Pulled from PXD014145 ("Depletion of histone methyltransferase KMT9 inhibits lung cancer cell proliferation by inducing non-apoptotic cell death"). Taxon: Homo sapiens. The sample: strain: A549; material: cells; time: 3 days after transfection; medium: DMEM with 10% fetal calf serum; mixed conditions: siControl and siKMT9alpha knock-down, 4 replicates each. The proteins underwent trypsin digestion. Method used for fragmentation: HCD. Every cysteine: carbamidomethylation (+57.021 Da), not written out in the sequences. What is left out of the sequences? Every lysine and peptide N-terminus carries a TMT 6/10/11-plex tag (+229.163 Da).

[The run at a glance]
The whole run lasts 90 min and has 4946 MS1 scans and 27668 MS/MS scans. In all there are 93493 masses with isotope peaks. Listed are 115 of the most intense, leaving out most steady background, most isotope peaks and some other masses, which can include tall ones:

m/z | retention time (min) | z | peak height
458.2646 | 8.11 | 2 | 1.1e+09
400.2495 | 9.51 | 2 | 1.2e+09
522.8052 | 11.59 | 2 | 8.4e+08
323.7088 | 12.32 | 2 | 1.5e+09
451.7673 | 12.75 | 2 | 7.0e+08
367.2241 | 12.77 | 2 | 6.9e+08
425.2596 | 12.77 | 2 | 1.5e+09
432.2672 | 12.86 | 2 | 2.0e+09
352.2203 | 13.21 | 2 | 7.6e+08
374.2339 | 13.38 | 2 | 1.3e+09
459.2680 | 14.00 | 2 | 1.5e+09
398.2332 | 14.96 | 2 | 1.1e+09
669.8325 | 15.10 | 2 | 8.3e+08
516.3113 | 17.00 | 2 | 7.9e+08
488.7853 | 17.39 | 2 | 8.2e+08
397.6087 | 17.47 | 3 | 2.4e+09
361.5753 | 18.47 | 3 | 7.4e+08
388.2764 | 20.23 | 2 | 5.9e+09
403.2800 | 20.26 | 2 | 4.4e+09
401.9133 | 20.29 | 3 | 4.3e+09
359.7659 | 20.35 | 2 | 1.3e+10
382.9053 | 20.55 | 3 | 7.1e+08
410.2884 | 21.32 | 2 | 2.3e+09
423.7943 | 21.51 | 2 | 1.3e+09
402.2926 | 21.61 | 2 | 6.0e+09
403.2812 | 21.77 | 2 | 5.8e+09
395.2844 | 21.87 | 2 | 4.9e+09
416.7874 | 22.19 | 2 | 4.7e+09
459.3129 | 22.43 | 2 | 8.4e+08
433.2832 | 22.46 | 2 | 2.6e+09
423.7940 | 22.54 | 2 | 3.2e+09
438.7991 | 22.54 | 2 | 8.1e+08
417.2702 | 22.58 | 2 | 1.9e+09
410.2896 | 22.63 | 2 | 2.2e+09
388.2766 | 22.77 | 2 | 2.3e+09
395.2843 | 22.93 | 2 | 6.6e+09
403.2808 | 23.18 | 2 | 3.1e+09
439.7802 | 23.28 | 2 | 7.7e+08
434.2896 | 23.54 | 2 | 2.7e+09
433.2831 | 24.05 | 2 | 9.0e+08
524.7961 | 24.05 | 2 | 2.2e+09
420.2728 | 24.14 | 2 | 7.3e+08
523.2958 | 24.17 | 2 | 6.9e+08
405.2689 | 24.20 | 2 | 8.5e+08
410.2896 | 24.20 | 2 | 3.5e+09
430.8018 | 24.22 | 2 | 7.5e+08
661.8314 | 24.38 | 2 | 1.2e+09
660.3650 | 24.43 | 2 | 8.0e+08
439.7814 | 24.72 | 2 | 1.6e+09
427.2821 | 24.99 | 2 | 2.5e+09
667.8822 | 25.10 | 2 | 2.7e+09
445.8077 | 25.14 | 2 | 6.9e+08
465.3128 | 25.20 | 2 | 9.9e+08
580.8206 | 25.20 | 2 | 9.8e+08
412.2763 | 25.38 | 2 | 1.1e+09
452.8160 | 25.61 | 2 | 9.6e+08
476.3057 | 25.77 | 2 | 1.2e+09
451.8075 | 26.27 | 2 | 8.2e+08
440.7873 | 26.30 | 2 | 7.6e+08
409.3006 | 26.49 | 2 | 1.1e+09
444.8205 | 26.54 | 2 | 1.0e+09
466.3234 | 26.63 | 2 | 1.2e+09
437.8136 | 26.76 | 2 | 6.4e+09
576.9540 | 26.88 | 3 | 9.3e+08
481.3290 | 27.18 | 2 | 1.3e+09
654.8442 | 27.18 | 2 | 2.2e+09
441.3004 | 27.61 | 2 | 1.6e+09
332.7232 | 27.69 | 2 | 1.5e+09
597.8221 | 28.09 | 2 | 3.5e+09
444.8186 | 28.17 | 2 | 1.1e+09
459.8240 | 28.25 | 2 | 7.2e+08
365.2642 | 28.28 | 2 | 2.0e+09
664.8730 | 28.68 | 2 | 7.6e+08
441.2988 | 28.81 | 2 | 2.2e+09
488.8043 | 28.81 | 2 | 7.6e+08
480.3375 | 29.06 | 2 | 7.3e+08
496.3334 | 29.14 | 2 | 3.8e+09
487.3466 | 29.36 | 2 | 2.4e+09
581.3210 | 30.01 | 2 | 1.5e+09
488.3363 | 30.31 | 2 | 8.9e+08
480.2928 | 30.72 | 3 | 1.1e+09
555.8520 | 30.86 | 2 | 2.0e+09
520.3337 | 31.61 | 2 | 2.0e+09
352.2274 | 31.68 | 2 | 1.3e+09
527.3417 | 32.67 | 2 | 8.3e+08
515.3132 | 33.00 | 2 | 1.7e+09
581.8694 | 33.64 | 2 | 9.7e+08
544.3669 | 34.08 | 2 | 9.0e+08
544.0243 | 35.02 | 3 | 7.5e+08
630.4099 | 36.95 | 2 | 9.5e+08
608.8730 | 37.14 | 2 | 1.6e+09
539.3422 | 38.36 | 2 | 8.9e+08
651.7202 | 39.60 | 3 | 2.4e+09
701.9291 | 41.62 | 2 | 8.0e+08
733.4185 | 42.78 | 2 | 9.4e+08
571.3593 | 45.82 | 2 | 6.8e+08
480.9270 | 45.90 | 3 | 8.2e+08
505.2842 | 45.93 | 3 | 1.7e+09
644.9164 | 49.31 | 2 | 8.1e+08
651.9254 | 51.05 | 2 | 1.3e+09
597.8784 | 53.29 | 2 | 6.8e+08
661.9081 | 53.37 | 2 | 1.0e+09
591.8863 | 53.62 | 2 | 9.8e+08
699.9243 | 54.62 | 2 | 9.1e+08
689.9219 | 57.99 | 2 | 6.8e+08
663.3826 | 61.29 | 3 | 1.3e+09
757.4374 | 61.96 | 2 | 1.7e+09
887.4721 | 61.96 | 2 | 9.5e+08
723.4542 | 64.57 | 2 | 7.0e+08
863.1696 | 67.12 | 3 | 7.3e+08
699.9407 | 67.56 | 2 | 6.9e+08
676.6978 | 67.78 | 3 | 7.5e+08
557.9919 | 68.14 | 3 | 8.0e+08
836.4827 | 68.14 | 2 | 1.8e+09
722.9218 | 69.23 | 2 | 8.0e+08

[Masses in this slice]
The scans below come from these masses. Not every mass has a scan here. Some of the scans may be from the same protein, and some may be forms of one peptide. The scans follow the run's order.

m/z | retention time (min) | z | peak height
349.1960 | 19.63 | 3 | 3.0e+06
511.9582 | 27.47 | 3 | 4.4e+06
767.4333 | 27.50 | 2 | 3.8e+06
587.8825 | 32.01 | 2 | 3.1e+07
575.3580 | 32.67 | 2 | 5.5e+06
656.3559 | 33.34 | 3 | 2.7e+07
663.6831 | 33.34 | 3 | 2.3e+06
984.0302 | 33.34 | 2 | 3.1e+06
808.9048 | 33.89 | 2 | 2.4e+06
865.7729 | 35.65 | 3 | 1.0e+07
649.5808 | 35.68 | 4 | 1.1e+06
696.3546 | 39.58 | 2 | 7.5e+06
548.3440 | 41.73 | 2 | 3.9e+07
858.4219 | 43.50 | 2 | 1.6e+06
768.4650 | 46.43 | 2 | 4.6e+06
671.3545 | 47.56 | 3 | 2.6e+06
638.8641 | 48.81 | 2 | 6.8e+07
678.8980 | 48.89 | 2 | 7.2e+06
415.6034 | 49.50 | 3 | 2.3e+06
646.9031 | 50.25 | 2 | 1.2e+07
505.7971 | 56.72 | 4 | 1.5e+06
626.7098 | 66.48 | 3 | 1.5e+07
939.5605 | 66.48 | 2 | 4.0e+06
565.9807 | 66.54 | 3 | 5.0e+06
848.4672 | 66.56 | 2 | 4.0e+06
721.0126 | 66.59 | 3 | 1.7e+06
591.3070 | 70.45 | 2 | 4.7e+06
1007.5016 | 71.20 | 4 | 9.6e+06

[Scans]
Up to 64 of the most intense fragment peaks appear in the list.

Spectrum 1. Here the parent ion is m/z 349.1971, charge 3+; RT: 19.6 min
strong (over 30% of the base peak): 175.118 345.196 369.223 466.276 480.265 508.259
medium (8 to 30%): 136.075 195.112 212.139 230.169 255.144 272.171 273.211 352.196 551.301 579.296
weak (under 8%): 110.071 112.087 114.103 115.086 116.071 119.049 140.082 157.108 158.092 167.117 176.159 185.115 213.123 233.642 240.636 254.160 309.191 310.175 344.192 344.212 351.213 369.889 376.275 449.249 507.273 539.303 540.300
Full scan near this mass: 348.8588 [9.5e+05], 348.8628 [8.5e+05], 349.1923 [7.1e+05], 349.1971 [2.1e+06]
Fragment assignments:
175.12 y(1)
272.17 y(2)
369.22 y(3)
185.12 y(3)(2+)
466.28 y(4)
233.64 y(4)(2+)
345.20 b(1)
508.26 b(2)
579.30 b(3)
157.11 y(1)-H2O
158.09 y(1)-NH3
254.16 y(2)-H2O
255.14 y(2)-NH3
351.21 y(3)-H2O
352.20 y(3)-NH3
449.25 y(4)-NH3
480.27 a(2)
551.30 a(3)
167.12 internal-PP-CO
195.11 internal-PP
112.09 imm R-NH3
136.08 imm Y
230.17 intact tag
Interpretation: DYAPPPR picked at isotope +1
Estimated confidence: 90%
Runners-up: nothing close
From: RNA-binding motif protein, X chromosome (RBMX, P38159) (or a close relative)

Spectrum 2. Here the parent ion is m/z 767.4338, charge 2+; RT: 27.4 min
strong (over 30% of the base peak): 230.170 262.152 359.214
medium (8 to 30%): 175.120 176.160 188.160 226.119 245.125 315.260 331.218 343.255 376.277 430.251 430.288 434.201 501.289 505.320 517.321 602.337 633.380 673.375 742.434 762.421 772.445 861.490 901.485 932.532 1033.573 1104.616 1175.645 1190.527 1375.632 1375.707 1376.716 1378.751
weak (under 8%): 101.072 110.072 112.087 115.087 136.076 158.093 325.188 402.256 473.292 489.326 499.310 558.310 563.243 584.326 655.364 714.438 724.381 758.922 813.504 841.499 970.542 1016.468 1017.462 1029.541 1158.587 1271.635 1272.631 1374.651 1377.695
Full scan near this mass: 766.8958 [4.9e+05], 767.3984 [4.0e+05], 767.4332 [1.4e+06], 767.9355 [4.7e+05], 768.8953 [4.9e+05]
Fragment assignments:
376.28 y(1)
505.32 y(2)
633.38 y(3)
762.42 y(4)
861.49 y(5)
932.53 y(6)
1033.57 y(7)
1104.62 y(8)
1175.65 y(9)
359.21 b(1)
430.25 b(2)
501.29 b(3)
602.34 b(4)
673.38 b(5)
772.45 b(6)
901.49 b(7)
1029.54 b(8)
1158.59 b(9)
584.33 b(4)-H2O
655.36 b(5)-H2O
331.22 a(1)
402.26 a(2)
473.29 a(3)
758.92 precursor-NH3(2+)
101.07 imm Q
230.17 intact tag
Interpretation: EAATAVEQEK
Estimated confidence: 99%
Runners-up: nothing close
From: BAG family molecular chaperone regulator 2 (BAG2, O95816)

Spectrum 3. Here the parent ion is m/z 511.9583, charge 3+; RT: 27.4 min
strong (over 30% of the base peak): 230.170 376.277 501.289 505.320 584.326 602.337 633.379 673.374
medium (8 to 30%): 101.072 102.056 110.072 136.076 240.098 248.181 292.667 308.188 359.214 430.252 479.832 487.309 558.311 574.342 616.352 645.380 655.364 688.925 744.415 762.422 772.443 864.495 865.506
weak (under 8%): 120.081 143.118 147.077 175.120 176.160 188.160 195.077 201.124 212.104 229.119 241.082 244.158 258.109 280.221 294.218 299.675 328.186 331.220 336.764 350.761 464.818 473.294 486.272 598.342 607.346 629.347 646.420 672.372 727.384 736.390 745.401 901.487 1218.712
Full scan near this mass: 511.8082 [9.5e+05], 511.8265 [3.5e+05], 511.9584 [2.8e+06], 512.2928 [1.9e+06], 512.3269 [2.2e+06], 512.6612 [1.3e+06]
Same neutral mass as scan 2, at another charge and at about the same time. Recurring here: that scan's b(4), b(5), b(6), b(7), y(1), y(2), y(3) and y(4).
Fragment assignments:
376.28 y(1)
505.32 y(2)
633.38 y(3)
762.42 y(4)
359.21 b(1)
430.25 b(2)
501.29 b(3)
602.34 b(4)
673.37 b(5)
772.44 b(6)
901.49 b(7)
487.31 y(2)-H2O
244.16 y(2)-H2O(2+)
616.35 y(3)-NH3
308.19 y(3)-H2O(2+)
744.42 y(4)-H2O
745.40 y(4)-NH3
584.33 b(4)-H2O
655.36 b(5)-H2O
331.22 a(1)
473.29 a(3)
574.34 a(4)
645.38 a(5)
201.12 internal-VE-CO
229.12 internal-VE
240.10 internal-EQ-H2O
258.11 internal-EQ
101.07 imm Q
102.06 imm E
230.17 intact tag
Interpretation: EAATAVEQEK
Estimated confidence: 99%
Runners-up: nothing close
From: BAG family molecular chaperone regulator 2 (BAG2, O95816)

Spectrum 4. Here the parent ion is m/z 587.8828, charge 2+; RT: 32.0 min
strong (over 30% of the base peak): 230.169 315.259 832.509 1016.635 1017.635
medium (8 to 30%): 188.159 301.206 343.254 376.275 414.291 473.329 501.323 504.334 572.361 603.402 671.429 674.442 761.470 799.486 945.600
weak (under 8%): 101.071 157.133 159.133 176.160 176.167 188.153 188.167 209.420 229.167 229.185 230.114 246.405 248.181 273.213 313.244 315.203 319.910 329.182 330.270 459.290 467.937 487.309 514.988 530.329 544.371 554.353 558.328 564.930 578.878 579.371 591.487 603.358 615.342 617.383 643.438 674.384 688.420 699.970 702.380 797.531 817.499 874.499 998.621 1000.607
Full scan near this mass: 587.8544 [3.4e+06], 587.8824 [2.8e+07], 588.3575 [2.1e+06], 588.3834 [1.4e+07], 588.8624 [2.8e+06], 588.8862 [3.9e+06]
Fragment assignments:
376.28 y(1)
504.33 y(2)
603.40 y(3)
674.44 y(4)
761.47 y(5)
832.51 y(6)
343.25 b(1)
414.29 b(2)
501.32 b(3)
572.36 b(4)
671.43 b(5)
799.49 b(6)
487.31 y(2)-NH3
554.35 b(4)-H2O
315.26 a(1)
473.33 a(3)
643.44 a(5)
578.88 precursor-H2O(2+)
579.37 precursor-NH3(2+)
230.11 internal-ASA
329.18 internal-ASAV
101.07 imm Q
230.17 intact tag
Interpretation: LASAVQK
Estimated confidence: 50%
Runners-up: IASAVQK, 50%
The sequence fits with Ile and with Leu.
From: PHD finger protein 21B (PHF21B, Q96EK2) (or a close relative)

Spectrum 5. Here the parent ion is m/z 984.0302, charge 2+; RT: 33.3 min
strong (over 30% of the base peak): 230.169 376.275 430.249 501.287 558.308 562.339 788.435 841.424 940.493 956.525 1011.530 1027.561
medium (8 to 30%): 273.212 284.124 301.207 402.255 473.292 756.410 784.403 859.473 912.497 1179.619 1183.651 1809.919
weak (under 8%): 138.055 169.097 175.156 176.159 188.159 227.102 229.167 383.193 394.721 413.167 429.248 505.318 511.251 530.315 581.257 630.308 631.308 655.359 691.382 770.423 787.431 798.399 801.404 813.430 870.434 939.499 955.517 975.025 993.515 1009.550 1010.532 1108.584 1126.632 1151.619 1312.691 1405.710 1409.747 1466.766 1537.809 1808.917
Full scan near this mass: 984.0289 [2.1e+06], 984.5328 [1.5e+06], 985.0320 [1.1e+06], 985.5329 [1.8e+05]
Fragment assignments:
376.28 y(1)
505.32 y(2)
562.34 y(3)
691.38 y(4)
788.44 y(5)
859.47 y(6)
956.53 y(7)
1027.56 y(8)
1126.63 y(9)
1183.65 y(10)
1312.69 y(11)
1409.75 y(12)
1466.77 y(13)
1537.81 y(14)
301.21 b(1)
430.25 b(2)
501.29 b(3)
558.31 b(4)
655.36 b(5)
784.40 b(6)
841.42 b(7)
940.49 b(8)
1011.53 b(9)
1108.58 b(10)
1179.62 b(11)
1405.71 b(13)
770.42 y(5)-H2O
939.50 y(7)-NH3
1009.55 y(8)-H2O
1010.53 y(8)-NH3
993.52 b(9)-H2O
273.21 a(1)
402.26 a(2)
473.29 a(3)
530.32 a(4)
756.41 a(6)
813.43 a(7)
912.50 a(8)
1151.62 a(11)
975.03 precursor-H2O(2+)
169.10 internal-AP
227.10 internal-PE
284.12 internal-GPE
383.19 internal-PEGV
413.17 internal-PEGE
581.26 internal-PAPEGE
230.17 intact tag
Interpretation: AEAGPEGVAPAPEGEK
Estimated confidence: 99%
Runners-up: nothing close
From: Hypoxia up-regulated protein 1 (HYOU1, Q9Y4L1)

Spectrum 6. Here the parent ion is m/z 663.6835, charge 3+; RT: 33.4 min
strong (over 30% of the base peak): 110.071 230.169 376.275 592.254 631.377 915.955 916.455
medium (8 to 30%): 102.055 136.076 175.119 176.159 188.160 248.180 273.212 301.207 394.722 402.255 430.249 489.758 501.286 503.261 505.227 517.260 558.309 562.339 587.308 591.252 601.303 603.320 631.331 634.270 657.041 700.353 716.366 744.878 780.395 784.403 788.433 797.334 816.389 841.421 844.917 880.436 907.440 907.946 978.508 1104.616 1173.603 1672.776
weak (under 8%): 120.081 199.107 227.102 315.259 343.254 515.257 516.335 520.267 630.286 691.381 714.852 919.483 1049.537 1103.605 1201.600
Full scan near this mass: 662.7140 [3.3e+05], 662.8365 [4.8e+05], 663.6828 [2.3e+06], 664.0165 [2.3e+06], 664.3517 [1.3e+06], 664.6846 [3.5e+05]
Fragment assignments: none
Interpretation: unknown

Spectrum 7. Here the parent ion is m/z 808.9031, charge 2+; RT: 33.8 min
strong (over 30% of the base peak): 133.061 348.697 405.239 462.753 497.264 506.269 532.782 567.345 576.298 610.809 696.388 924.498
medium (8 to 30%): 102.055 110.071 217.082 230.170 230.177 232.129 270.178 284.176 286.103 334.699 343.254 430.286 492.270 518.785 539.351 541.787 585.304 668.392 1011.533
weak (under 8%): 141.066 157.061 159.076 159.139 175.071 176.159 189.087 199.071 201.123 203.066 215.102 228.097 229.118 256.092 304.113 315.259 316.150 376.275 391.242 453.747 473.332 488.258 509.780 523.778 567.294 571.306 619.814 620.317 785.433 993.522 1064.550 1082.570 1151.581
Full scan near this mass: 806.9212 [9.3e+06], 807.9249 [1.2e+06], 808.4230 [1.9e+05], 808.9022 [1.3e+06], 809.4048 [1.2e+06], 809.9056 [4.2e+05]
Fragment assignments:
133.06 y(1)
232.13 y(2)
343.25 b(1)
430.29 b(2)
567.35 b(3)
696.39 b(4)
924.50 b(6)
462.75 b(6)(2+)
1011.53 b(7)
506.27 b(7)(2+)
1082.57 b(8)
541.79 b(8)(2+)
585.30 b(9)(2+)
215.10 y(2)-NH3
453.75 b(6)-H2O(2+)
993.52 b(7)-H2O
497.26 b(7)-H2O(2+)
1064.55 b(8)-H2O
532.78 b(8)-H2O(2+)
1151.58 b(9)-H2O
576.30 b(9)-H2O(2+)
619.81 b(10)-H2O(2+)
315.26 a(1)
539.35 a(3)
668.39 a(4)
141.07 internal-SA-H2O
157.06 internal-SS-H2O
159.08 internal-SA
175.07 internal-SS
189.09 internal-SE-CO
199.07 internal-SE-H2O
201.12 internal-LD-CO
203.07 internal-DS
217.08 internal-SE
229.12 internal-LD
286.10 internal-SSE-H2O
304.11 internal-SSE
316.15 internal-LDS
102.06 imm E
110.07 imm H
230.17 intact tag
620.32 b(10)-H2O(2+) M+1
Interpretation: ISHELDSASSEVN
Estimated confidence: 99%
Runners-up: nothing close
From: Osteopontin (SPP1, P10451)

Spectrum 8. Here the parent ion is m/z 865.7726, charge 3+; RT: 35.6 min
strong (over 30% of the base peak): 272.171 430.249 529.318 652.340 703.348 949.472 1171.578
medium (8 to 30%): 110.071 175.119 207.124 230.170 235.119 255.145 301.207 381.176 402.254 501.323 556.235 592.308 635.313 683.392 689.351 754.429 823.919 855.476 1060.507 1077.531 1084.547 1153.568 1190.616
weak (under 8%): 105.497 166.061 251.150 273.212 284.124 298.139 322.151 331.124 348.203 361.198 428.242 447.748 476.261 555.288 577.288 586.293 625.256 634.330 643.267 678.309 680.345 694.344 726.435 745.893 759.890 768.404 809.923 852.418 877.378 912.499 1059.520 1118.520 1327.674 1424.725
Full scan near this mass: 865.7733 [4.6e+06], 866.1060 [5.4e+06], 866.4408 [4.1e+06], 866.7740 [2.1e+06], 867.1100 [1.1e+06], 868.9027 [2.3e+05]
Fragment assignments:
175.12 y(1)
272.17 y(2)
555.29 y(5)
652.34 y(6)
852.42 y(8)
949.47 y(9)
1077.53 y(10)
1190.62 y(11)
1327.67 y(12)
1424.73 y(13)
301.21 b(1)
430.25 b(2)
529.32 b(3)
683.39 b(5)
754.43 b(6)
855.48 b(7)
912.50 b(8)
1084.55 b(10)
1171.58 b(11)
703.35 b(13)(2+)
759.89 b(14)(2+)
823.92 b(15)(2+)
255.15 y(2)-NH3
634.33 y(6)-H2O
635.31 y(6)-NH3
1059.52 y(10)-H2O
1060.51 y(10)-NH3
1153.57 b(11)-H2O
694.34 b(13)-H2O(2+)
273.21 a(1)
402.25 a(2)
501.32 a(3)
726.44 a(6)
207.12 internal-PH-CO
235.12 internal-PH
251.15 internal-HL
284.12 internal-PGE
298.14 internal-PAE
322.15 internal-SPH
331.12 internal-TGGD
348.20 internal-PHL
381.18 internal-EPPG
476.26 internal-PHLQ
110.07 imm H
230.17 intact tag
Interpretation: AEVPGATGGDSPHLQPAEPPGEPR
Estimated confidence: 99%
Runners-up: nothing close
From: Myelin expression factor 2 (MYEF2, Q9P2K5)

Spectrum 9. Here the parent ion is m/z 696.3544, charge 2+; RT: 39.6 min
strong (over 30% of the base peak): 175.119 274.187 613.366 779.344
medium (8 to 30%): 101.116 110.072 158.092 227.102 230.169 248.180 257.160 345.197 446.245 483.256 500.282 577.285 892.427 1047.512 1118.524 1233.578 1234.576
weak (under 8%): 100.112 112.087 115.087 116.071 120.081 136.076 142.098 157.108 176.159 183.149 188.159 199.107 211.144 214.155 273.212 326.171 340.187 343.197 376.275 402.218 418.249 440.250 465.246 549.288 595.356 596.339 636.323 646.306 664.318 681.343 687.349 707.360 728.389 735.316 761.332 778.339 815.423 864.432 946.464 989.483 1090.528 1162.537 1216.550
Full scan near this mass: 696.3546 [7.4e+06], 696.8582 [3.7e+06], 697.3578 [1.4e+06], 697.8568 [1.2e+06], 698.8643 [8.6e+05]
Fragment assignments:
175.12 y(1)
274.19 y(2)
500.28 y(4)
613.37 y(5)
728.39 y(6)
815.42 y(7)
946.46 y(8)
1047.51 y(9)
345.20 b(1)
446.25 b(2)
577.29 b(3)
664.32 b(4)
779.34 b(5)
892.43 b(6)
989.48 b(7)
1118.52 b(8)
157.11 y(1)-H2O
158.09 y(1)-NH3
257.16 y(2)-NH3
483.26 y(4)-NH3
595.36 y(5)-H2O
596.34 y(5)-NH3
646.31 b(4)-H2O
761.33 b(5)-H2O
418.25 a(2)
549.29 a(3)
636.32 a(4)
864.43 a(6)
1090.53 a(8)
687.35 precursor-H2O(2+)
183.15 internal-LP-CO
199.11 internal-PE-CO
211.14 internal-LP
227.10 internal-PE
326.17 internal-DLP
340.19 internal-LPE
112.09 imm R-NH3
230.17 intact tag
Interpretation: DTMSDLPEVR
Estimated confidence: 99%
Runners-up: nothing close
From: DNA (cytosine-5)-methyltransferase 1 (DNMT1, P26358)

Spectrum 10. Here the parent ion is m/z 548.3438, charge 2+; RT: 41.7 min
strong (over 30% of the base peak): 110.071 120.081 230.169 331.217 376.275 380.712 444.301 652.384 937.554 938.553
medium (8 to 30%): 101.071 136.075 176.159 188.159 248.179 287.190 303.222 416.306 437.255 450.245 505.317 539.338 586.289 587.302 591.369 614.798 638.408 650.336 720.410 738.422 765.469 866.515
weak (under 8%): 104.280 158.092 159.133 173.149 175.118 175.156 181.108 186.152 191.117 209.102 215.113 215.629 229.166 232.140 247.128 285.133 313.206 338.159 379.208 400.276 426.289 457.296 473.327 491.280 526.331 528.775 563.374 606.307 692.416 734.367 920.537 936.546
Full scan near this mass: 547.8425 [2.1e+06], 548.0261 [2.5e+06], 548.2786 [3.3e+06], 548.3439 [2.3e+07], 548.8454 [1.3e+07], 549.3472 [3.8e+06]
Fragment assignments: none
Interpretation: none found

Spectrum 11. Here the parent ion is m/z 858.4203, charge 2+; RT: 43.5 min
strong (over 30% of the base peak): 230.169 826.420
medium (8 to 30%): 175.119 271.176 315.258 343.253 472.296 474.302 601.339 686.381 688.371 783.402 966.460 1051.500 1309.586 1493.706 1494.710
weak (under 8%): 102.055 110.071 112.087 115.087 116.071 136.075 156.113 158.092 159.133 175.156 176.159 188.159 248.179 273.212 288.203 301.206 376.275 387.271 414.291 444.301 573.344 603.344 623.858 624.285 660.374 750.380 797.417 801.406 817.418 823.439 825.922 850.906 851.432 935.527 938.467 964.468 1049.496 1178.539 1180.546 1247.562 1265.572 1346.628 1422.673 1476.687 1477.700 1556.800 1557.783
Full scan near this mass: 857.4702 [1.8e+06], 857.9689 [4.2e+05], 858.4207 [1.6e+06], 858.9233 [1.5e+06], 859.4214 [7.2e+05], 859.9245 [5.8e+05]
Fragment assignments:
175.12 y(1)
288.20 y(2)
387.27 y(3)
474.30 y(4)
603.34 y(5)
750.38 y(6)
343.25 b(1)
472.30 b(2)
601.34 b(3)
688.37 b(4)
851.43 b(5)
966.46 b(6)
158.09 y(1)-NH3
271.18 y(2)-NH3
686.38 y(6)-CH4SO
801.41 y(7)-CH4SO
964.47 y(8)-CH4SO
1051.50 y(9)-CH4SO
1180.55 y(10)-CH4SO
1309.59 y(11)-CH4SO
1049.50 b(7)-CH4SO
1178.54 b(8)-CH4SO
1265.57 b(9)-CH4SO
315.26 a(1)
444.30 a(2)
573.34 a(3)
660.37 a(4)
823.44 a(5)
938.47 a(6)
826.42 precursor-CH4SO(2+)
102.06 imm E
112.09 imm R-NH3
136.08 imm Y
230.17 intact tag
Interpretation: LEESYDM[+15.9949]ESVLR
Estimated confidence: 99%
Runners-up: nothing close
From: Serpin B6 (SERPINB6, P35237)

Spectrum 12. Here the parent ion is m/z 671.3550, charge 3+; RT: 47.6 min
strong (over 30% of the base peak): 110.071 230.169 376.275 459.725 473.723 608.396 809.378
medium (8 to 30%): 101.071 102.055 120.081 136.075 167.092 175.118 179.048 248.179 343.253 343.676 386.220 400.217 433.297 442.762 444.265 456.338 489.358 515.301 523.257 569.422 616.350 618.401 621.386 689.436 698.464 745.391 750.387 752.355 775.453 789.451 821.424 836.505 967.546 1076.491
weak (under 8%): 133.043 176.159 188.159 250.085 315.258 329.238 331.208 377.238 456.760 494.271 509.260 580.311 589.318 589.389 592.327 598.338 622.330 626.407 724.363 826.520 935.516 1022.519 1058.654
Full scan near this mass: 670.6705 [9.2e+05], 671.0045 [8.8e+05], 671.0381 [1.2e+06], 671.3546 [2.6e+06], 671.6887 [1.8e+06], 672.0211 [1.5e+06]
Fragment assignments:
376.28 y(1)
489.36 y(2)
618.40 y(3)
689.44 y(4)
836.51 y(5)
967.55 y(6)
377.24 b(1)
592.33 b(3)
752.36 b(4)
809.38 b(5)
473.72 b(6)(2+)
523.26 b(7)(2+)
724.36 a(4)
101.07 imm Q
102.06 imm E
110.07 imm H
120.08 imm F
133.04 imm C(cam)
230.17 intact tag
Interpretation: FSQCGHVMFAEIK
Estimated confidence: 99%
Runners-up: nothing close
From: Myelin expression factor 2 (MYEF2, Q9P2K5)

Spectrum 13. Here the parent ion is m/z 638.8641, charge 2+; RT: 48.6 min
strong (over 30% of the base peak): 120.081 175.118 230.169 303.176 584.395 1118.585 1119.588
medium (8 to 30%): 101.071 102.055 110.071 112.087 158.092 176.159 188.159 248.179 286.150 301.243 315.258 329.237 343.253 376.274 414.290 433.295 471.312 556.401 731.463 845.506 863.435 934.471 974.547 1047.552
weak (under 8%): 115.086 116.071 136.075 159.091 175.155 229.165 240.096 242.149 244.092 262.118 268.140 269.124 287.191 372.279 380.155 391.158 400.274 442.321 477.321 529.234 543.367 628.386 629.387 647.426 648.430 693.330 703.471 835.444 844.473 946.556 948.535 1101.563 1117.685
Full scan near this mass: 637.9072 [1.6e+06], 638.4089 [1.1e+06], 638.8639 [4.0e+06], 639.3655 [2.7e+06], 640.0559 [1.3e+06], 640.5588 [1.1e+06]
Fragment assignments:
175.12 y(1)
303.18 y(2)
693.33 y(5)
863.44 y(7)
934.47 y(8)
343.25 b(1)
414.29 b(2)
471.31 b(3)
584.40 b(4)
731.46 b(5)
845.51 b(6)
974.55 b(7)
158.09 y(1)-NH3
286.15 y(2)-NH3
529.23 y(4)-NH3
315.26 a(1)
556.40 a(4)
703.47 a(5)
946.56 a(7)
242.15 internal-AGL
244.09 internal-NE
262.12 internal-FN
391.16 internal-FNE
101.07 imm Q
102.06 imm E
112.09 imm R-NH3
120.08 imm F
230.17 intact tag
Interpretation: LAGLFNEQR
Estimated confidence: 99%
Runners-up: nothing close
From: Hypoxia up-regulated protein 1 (HYOU1, Q9Y4L1)

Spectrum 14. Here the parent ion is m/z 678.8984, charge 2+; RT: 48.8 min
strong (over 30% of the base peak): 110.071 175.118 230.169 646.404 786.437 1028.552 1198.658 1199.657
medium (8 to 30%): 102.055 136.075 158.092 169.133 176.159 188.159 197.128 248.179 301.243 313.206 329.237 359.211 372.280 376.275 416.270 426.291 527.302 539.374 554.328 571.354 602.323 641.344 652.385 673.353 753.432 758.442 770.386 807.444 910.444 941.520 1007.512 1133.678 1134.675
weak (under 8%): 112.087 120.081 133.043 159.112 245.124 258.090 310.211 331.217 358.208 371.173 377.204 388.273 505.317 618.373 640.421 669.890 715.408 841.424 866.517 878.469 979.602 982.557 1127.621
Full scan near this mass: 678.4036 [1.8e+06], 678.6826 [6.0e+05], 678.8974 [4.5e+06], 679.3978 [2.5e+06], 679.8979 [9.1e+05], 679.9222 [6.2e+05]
Fragment assignments:
175.12 y(1)
571.35 y(5)
941.52 y(8)
1028.55 y(9)
329.24 b(1)
416.27 b(2)
673.35 b(4)
786.44 b(5)
982.56 b(7)
158.09 y(1)-NH3
245.12 y(2)-NH3
358.21 y(3)-NH3
554.33 y(5)-NH3
301.24 a(1)
388.27 a(2)
758.44 a(5)
669.89 precursor-H2O(2+)
310.21 internal-LPV
371.17 internal-PCL
112.09 imm R-NH3
133.04 imm C(cam)
230.17 intact tag
Interpretation: VSPCLPVLSR
Estimated confidence: 99%
Runners-up: nothing close
From: Importin subunit alpha-7 (KPNA6, O60684)

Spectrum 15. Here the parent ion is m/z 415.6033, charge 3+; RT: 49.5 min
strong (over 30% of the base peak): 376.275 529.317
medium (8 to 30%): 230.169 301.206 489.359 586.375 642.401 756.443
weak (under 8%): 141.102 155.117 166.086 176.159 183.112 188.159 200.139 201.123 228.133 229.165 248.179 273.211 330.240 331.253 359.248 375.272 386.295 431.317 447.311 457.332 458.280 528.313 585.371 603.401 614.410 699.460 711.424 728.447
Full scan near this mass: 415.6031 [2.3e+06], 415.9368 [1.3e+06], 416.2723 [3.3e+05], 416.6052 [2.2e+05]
Fragment assignments:
376.28 y(1)
489.36 y(2)
603.40 y(3)
301.21 b(1)
529.32 b(3)
642.40 b(4)
756.44 b(5)
359.25 y(1)-NH3
586.38 y(3)-NH3
699.46 y(4)-NH3
273.21 a(1)
386.30 a(2)
614.41 a(4)
728.45 a(5)
200.14 internal-LN-CO
228.13 internal-LN
230.17 intact tag
Interpretation: ALDLNLK
Estimated confidence: 50%
Runners-up: ALDINIK, 50%
The sequence fits with Ile and with Leu.
From: Cytochrome b-c1 complex subunit 7 (UQCRB, P14927) (or a close relative)

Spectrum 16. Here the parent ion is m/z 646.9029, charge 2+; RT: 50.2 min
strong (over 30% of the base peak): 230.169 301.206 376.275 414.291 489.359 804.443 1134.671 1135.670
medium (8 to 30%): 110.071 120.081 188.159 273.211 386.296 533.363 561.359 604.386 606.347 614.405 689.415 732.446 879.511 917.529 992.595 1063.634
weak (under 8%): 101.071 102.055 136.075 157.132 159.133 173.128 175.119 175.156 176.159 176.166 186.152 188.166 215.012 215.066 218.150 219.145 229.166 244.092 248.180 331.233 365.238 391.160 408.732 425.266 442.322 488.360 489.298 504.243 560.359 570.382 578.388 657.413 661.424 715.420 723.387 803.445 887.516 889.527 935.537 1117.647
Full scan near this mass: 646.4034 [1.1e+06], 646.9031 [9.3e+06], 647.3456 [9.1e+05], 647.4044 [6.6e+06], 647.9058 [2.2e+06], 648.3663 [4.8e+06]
Fragment assignments:
376.28 y(1)
489.36 y(2)
604.39 y(3)
732.45 y(4)
879.51 y(5)
992.60 y(6)
301.21 b(1)
414.29 b(2)
561.36 b(3)
689.42 b(4)
804.44 b(5)
917.53 b(6)
715.42 y(4)-NH3
273.21 a(1)
386.30 a(2)
533.36 a(3)
661.42 a(4)
889.53 a(6)
244.09 internal-QD
391.16 internal-FQD
504.24 internal-LFQD
101.07 imm Q
120.08 imm F
230.17 intact tag
Interpretation: ALFQDIK
Estimated confidence: 99%
Runners-up: nothing close
From: Ferritin light chain (FTL, P02792)

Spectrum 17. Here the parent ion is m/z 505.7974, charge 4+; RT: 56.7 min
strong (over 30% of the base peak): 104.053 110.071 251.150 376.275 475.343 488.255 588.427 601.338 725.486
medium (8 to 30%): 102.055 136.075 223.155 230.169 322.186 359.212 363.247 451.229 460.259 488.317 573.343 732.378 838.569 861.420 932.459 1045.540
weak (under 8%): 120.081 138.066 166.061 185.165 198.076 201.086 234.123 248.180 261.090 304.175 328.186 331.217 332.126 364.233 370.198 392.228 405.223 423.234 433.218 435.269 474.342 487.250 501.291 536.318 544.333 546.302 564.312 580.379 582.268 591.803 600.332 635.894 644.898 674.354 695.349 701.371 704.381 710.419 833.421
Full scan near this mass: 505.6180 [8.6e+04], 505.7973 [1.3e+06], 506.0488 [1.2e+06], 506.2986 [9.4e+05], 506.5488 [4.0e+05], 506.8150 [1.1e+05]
Fragment assignments:
376.28 y(1)
475.34 y(2)
588.43 y(3)
725.49 y(4)
363.25 y(4)(2+)
838.57 y(5)
488.32 y(6)(2+)
580.38 y(8)(2+)
644.90 y(9)(2+)
710.42 y(10)(2+)
359.21 b(1)
488.26 b(2)
601.34 b(3)
732.38 b(4)
861.42 b(5)
932.46 b(6)
1045.54 b(7)
591.80 b(8)(2+)
635.89 y(9)-H2O(2+)
331.22 a(1)
460.26 a(2)
573.34 a(3)
704.38 a(4)
833.42 a(5)
501.29 precursor-H2O(4+)
201.09 internal-EA
223.16 internal-LH-CO
251.15 internal-LH
261.09 internal-ME
322.19 internal-ALH
332.13 internal-MEA
364.23 internal-LHL
435.27 internal-ALHL
451.23 internal-EALH
102.06 imm E
104.05 imm M
110.07 imm H
230.17 intact tag
Interpretation: EELMEALHLHLVK
Estimated confidence: 99%
Runners-up: nothing close
From: Tumor necrosis factor alpha-induced protein 2 (TNFAIP2, Q03169)

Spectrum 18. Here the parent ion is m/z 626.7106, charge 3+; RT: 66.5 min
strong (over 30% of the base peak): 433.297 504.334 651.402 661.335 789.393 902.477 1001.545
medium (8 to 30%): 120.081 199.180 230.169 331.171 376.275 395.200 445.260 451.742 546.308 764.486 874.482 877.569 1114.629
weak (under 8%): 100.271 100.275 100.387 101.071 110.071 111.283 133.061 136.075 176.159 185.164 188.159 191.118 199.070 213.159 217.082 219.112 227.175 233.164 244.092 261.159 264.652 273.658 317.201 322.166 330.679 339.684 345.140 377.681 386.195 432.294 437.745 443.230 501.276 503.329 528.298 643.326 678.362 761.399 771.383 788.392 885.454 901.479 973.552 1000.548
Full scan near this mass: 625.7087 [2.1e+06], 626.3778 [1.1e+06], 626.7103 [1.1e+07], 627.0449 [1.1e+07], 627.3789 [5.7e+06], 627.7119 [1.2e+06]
Fragment assignments:
376.28 y(1)
433.30 y(2)
504.33 y(3)
651.40 y(4)
764.49 y(5)
877.57 y(6)
317.20 b(1)
445.26 b(2)
546.31 b(3)
661.34 b(4)
789.39 b(5)
902.48 b(6)
1001.55 b(7)
1114.63 b(8)
528.30 b(3)-H2O
643.33 b(4)-H2O
771.38 b(5)-H2O
885.45 b(6)-NH3
761.40 a(5)
874.48 a(6)
973.55 a(7)
185.16 internal-LV-CO
191.12 internal-FA-CO
199.07 internal-TD-H2O
199.18 internal-LI-CO
213.16 internal-LV
217.08 internal-TD
219.11 internal-FA
227.18 internal-LI
233.16 internal-IF-CO
244.09 internal-DQ
261.16 internal-IF
345.14 internal-QTD
101.07 imm Q
120.08 imm F
230.17 intact tag
Interpretation: SQTDQLVLIFAGK
Estimated confidence: 99%
Runners-up: nothing close
From: Ubiquilin-2 (UBQLN2, Q9UHD9)

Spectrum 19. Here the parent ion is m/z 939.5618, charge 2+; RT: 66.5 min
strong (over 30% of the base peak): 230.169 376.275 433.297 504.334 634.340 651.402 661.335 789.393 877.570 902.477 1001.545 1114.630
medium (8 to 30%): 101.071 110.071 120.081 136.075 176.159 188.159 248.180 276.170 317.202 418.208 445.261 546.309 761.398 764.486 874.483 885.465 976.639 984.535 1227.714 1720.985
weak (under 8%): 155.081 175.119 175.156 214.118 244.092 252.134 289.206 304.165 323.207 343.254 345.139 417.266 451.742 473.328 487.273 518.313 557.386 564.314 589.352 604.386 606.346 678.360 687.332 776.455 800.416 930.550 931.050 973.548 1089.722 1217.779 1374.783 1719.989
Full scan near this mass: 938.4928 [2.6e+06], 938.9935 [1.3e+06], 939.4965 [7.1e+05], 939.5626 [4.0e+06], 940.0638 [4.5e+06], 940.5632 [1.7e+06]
Same neutral mass as scan 18, at another charge and at about the same time. The peaks in common include scan 18's b(7), b(8), y(1), y(2), y(3), y(4), y(5) and y(6).
Fragment assignments:
376.28 y(1)
433.30 y(2)
504.33 y(3)
651.40 y(4)
764.49 y(5)
877.57 y(6)
976.64 y(7)
1089.72 y(8)
1217.78 y(9)
317.20 b(1)
445.26 b(2)
546.31 b(3)
661.34 b(4)
789.39 b(5)
902.48 b(6)
1001.55 b(7)
1114.63 b(8)
1227.71 b(9)
1374.78 b(10)
289.21 a(1)
417.27 a(2)
518.31 a(3)
761.40 a(5)
874.48 a(6)
973.55 a(7)
930.55 precursor-H2O(2+)
931.05 precursor-NH3(2+)
244.09 internal-DQ
345.14 internal-QTD
101.07 imm Q
120.08 imm F
230.17 intact tag
Interpretation: SQTDQLVLIFAGK
Estimated confidence: 99%
Runners-up: nothing close
From: Ubiquilin-2 (UBQLN2, Q9UHD9)

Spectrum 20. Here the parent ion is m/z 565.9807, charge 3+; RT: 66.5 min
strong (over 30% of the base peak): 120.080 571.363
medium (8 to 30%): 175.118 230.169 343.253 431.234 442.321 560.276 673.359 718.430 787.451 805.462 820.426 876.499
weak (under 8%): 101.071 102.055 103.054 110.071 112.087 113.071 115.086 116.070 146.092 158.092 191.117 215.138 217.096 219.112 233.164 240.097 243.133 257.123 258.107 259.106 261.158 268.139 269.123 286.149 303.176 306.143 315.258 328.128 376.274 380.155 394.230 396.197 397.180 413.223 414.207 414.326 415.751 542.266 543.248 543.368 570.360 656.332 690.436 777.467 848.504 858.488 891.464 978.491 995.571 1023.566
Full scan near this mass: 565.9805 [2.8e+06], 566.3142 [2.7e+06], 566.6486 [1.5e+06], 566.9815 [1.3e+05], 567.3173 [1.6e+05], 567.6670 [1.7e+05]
Fragment assignments:
175.12 y(1)
303.18 y(2)
431.23 y(3)
560.28 y(4)
673.36 y(5)
820.43 y(6)
891.46 y(7)
978.49 y(8)
343.25 b(1)
442.32 b(2)
571.36 b(3)
718.43 b(4)
805.46 b(5)
876.50 b(6)
1023.57 b(7)
158.09 y(1)-NH3
286.15 y(2)-NH3
413.22 y(3)-H2O
414.21 y(3)-NH3
542.27 y(4)-H2O
543.25 y(4)-NH3
656.33 y(5)-NH3
787.45 b(5)-H2O
858.49 b(6)-H2O
315.26 a(1)
414.33 a(2)
543.37 a(3)
690.44 a(4)
777.47 a(5)
848.50 a(6)
995.57 a(7)
191.12 internal-AF-CO
215.14 internal-LE-CO
219.11 internal-AF
233.16 internal-FL-CO
240.10 internal-EQ-H2O
243.13 internal-LE
257.12 internal-QQ
258.11 internal-EQ
261.16 internal-FL
306.14 internal-FSA
101.07 imm Q
102.06 imm E
112.09 imm R-NH3
120.08 imm F
230.17 intact tag
Interpretation: LVEFSAFLEQQR
Estimated confidence: 99%
Runners-up: nothing close
From: Transcriptional enhancer factor TEF-1 (TEAD1, P28347)

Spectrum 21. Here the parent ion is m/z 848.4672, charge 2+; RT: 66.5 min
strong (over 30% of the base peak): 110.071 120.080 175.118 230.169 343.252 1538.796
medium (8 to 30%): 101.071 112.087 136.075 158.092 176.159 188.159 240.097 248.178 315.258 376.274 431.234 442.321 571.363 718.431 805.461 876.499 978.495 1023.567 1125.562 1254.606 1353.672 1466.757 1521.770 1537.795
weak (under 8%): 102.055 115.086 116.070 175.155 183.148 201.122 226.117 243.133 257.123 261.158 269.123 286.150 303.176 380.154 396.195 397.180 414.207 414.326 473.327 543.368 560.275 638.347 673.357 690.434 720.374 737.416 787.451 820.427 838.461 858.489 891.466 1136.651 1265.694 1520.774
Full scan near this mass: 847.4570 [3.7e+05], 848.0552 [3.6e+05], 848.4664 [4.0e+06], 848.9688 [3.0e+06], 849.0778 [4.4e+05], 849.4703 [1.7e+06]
The same neutral mass as scan 20, at another charge and at about the same time. Shared peaks include scan 20's y(1), y(2), y(3), y(4), y(5), y(6), y(7) and y(8).
Fragment assignments:
175.12 y(1)
303.18 y(2)
431.23 y(3)
560.28 y(4)
673.36 y(5)
820.43 y(6)
891.47 y(7)
978.50 y(8)
1125.56 y(9)
1254.61 y(10)
1353.67 y(11)
343.25 b(1)
442.32 b(2)
571.36 b(3)
718.43 b(4)
805.46 b(5)
876.50 b(6)
1023.57 b(7)
1136.65 b(8)
1265.69 b(9)
158.09 y(1)-NH3
286.15 y(2)-NH3
414.21 y(3)-NH3
787.45 b(5)-H2O
858.49 b(6)-H2O
315.26 a(1)
414.33 a(2)
543.37 a(3)
690.43 a(4)
243.13 internal-LE
257.12 internal-QQ
261.16 internal-FL
101.07 imm Q
102.06 imm E
112.09 imm R-NH3
120.08 imm F
230.17 intact tag
Interpretation: LVEFSAFLEQQR
Estimated confidence: 99%
Runners-up: nothing close
From: Transcriptional enhancer factor TEF-1 (TEAD1, P28347)

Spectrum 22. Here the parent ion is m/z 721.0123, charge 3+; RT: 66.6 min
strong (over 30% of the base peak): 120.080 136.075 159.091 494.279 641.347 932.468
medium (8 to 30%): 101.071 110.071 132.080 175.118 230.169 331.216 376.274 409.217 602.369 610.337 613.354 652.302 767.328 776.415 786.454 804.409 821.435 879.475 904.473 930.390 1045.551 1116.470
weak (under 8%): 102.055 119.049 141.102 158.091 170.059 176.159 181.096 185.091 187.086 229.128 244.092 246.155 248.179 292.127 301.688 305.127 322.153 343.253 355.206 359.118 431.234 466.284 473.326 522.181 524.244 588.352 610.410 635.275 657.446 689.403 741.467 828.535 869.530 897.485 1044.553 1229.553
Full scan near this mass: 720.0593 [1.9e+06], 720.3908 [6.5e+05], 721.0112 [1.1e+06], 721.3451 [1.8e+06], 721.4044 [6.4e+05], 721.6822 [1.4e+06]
Fragment assignments:
175.12 y(1)
246.16 y(2)
409.22 y(3)
524.24 y(4)
652.30 y(5)
767.33 y(6)
930.39 y(7)
1116.47 y(8)
1229.55 y(9)
331.22 b(1)
494.28 b(2)
641.35 b(3)
804.41 b(4)
932.47 b(5)
1045.55 b(6)
158.09 y(1)-NH3
229.13 y(2)-NH3
635.28 y(5)-NH3
466.28 a(2)
613.35 a(3)
776.42 a(4)
904.47 a(5)
244.09 internal-DQ
292.13 internal-YQ
359.12 internal-DQD
522.18 internal-YDQD
101.07 imm Q
120.08 imm F
136.08 imm Y
159.09 imm W
230.17 intact tag
Interpretation: TYFYQLWYDQDYAR
Estimated confidence: 99%
Runners-up: nothing close
From: DNA (cytosine-5)-methyltransferase 1 (DNMT1, P26358)

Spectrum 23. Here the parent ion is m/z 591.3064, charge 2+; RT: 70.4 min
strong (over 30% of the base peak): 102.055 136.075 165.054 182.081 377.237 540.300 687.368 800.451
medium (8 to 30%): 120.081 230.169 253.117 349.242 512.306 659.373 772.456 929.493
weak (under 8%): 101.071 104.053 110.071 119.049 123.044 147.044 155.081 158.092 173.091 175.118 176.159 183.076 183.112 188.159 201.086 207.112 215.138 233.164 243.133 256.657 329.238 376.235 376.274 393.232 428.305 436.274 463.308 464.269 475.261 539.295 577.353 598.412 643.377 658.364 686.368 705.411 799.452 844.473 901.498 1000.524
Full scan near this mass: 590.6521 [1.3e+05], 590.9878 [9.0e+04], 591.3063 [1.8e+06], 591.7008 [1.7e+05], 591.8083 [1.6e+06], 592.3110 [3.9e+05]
Fragment assignments:
182.08 y(1)
253.12 y(2)
377.24 b(1)
540.30 b(2)
687.37 b(3)
800.45 b(4)
929.49 b(5)
1000.52 b(6)
349.24 a(1)
512.31 a(2)
659.37 a(3)
772.46 a(4)
901.50 a(5)
173.09 internal-EA-CO
183.08 internal-EA-H2O
201.09 internal-EA
215.14 internal-LE-CO
243.13 internal-LE
102.06 imm E
120.08 imm F
136.08 imm Y
230.17 intact tag
Interpretation: FYFLEAY
Estimated confidence: 98%
Runners-up: nothing close
From: DNA (cytosine-5)-methyltransferase 1 (DNMT1, P26358)

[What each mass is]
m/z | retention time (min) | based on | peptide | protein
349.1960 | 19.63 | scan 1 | DYAPPPR picked at isotope +1 | RBMX (or a close relative)
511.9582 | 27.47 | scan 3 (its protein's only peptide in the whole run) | EAATAVEQEK | BAG2 (rests on one peptide)
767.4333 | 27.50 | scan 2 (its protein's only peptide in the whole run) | EAATAVEQEK | BAG2 (rests on one peptide)
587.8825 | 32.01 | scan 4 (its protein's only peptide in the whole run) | LASAVQK (I or L uncertain) | PHF21B (or a close relative) (rests on one peptide)
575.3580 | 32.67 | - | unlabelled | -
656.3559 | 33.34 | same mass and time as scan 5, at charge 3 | AEAGPEGVAPAPEGEK | HYOU1
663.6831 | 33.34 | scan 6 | unlabelled | -
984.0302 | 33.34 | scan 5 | AEAGPEGVAPAPEGEK | HYOU1
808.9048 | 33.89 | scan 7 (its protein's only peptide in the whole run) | ISHELDSASSEVN | SPP1 (rests on one peptide)
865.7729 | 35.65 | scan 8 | AEVPGATGGDSPHLQPAEPPGEPR | MYEF2
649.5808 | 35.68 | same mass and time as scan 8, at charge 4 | AEVPGATGGDSPHLQPAEPPGEPR | MYEF2
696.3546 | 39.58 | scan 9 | DTMSDLPEVR | DNMT1
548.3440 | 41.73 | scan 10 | unlabelled | -
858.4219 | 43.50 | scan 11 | LEESYDM[+15.9949]ESVLR | SERPINB6
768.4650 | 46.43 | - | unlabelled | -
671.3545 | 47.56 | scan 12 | FSQCGHVMFAEIK | MYEF2
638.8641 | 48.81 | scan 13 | LAGLFNEQR | HYOU1
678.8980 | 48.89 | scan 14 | VSPCLPVLSR | KPNA6
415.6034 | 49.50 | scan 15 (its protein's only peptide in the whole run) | ALDLNLK (I or L uncertain) | UQCRB (or a close relative) (rests on one peptide)
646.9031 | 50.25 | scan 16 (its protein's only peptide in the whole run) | ALFQDIK | FTL (rests on one peptide)
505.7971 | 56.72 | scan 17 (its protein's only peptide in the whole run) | EELMEALHLHLVK | TNFAIP2 (rests on one peptide)
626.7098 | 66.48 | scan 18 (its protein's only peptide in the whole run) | SQTDQLVLIFAGK | UBQLN2 (rests on one peptide)
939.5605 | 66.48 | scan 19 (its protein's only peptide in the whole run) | SQTDQLVLIFAGK | UBQLN2 (rests on one peptide)
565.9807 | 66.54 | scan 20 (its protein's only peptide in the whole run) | LVEFSAFLEQQR | TEAD1 (rests on one peptide)
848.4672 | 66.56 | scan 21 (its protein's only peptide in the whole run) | LVEFSAFLEQQR | TEAD1 (rests on one peptide)
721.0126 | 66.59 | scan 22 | TYFYQLWYDQDYAR | DNMT1
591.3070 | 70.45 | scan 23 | FYFLEAY | DNMT1
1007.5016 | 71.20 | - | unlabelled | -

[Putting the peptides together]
- Scans 5 and 13: 2 peptides of Hypoxia up-regulated protein 1 (HYOU1, Q9Y4L1). These scans cover residues 283-291 and 670-685 of its 999 residues.
- Scans 8 and 12: 2 peptides of Myelin expression factor 2 (MYEF2, Q9P2K5). These scans cover residues 7-30 and 543-555 of its 600 residues.
- Scans 9, 22 and 23: 3 peptides of DNA (cytosine-5)-methyltransferase 1 (DNMT1, P26358). These scans cover residues 862-875, 1083-1089 and 1369-1378 of its 1616 residues.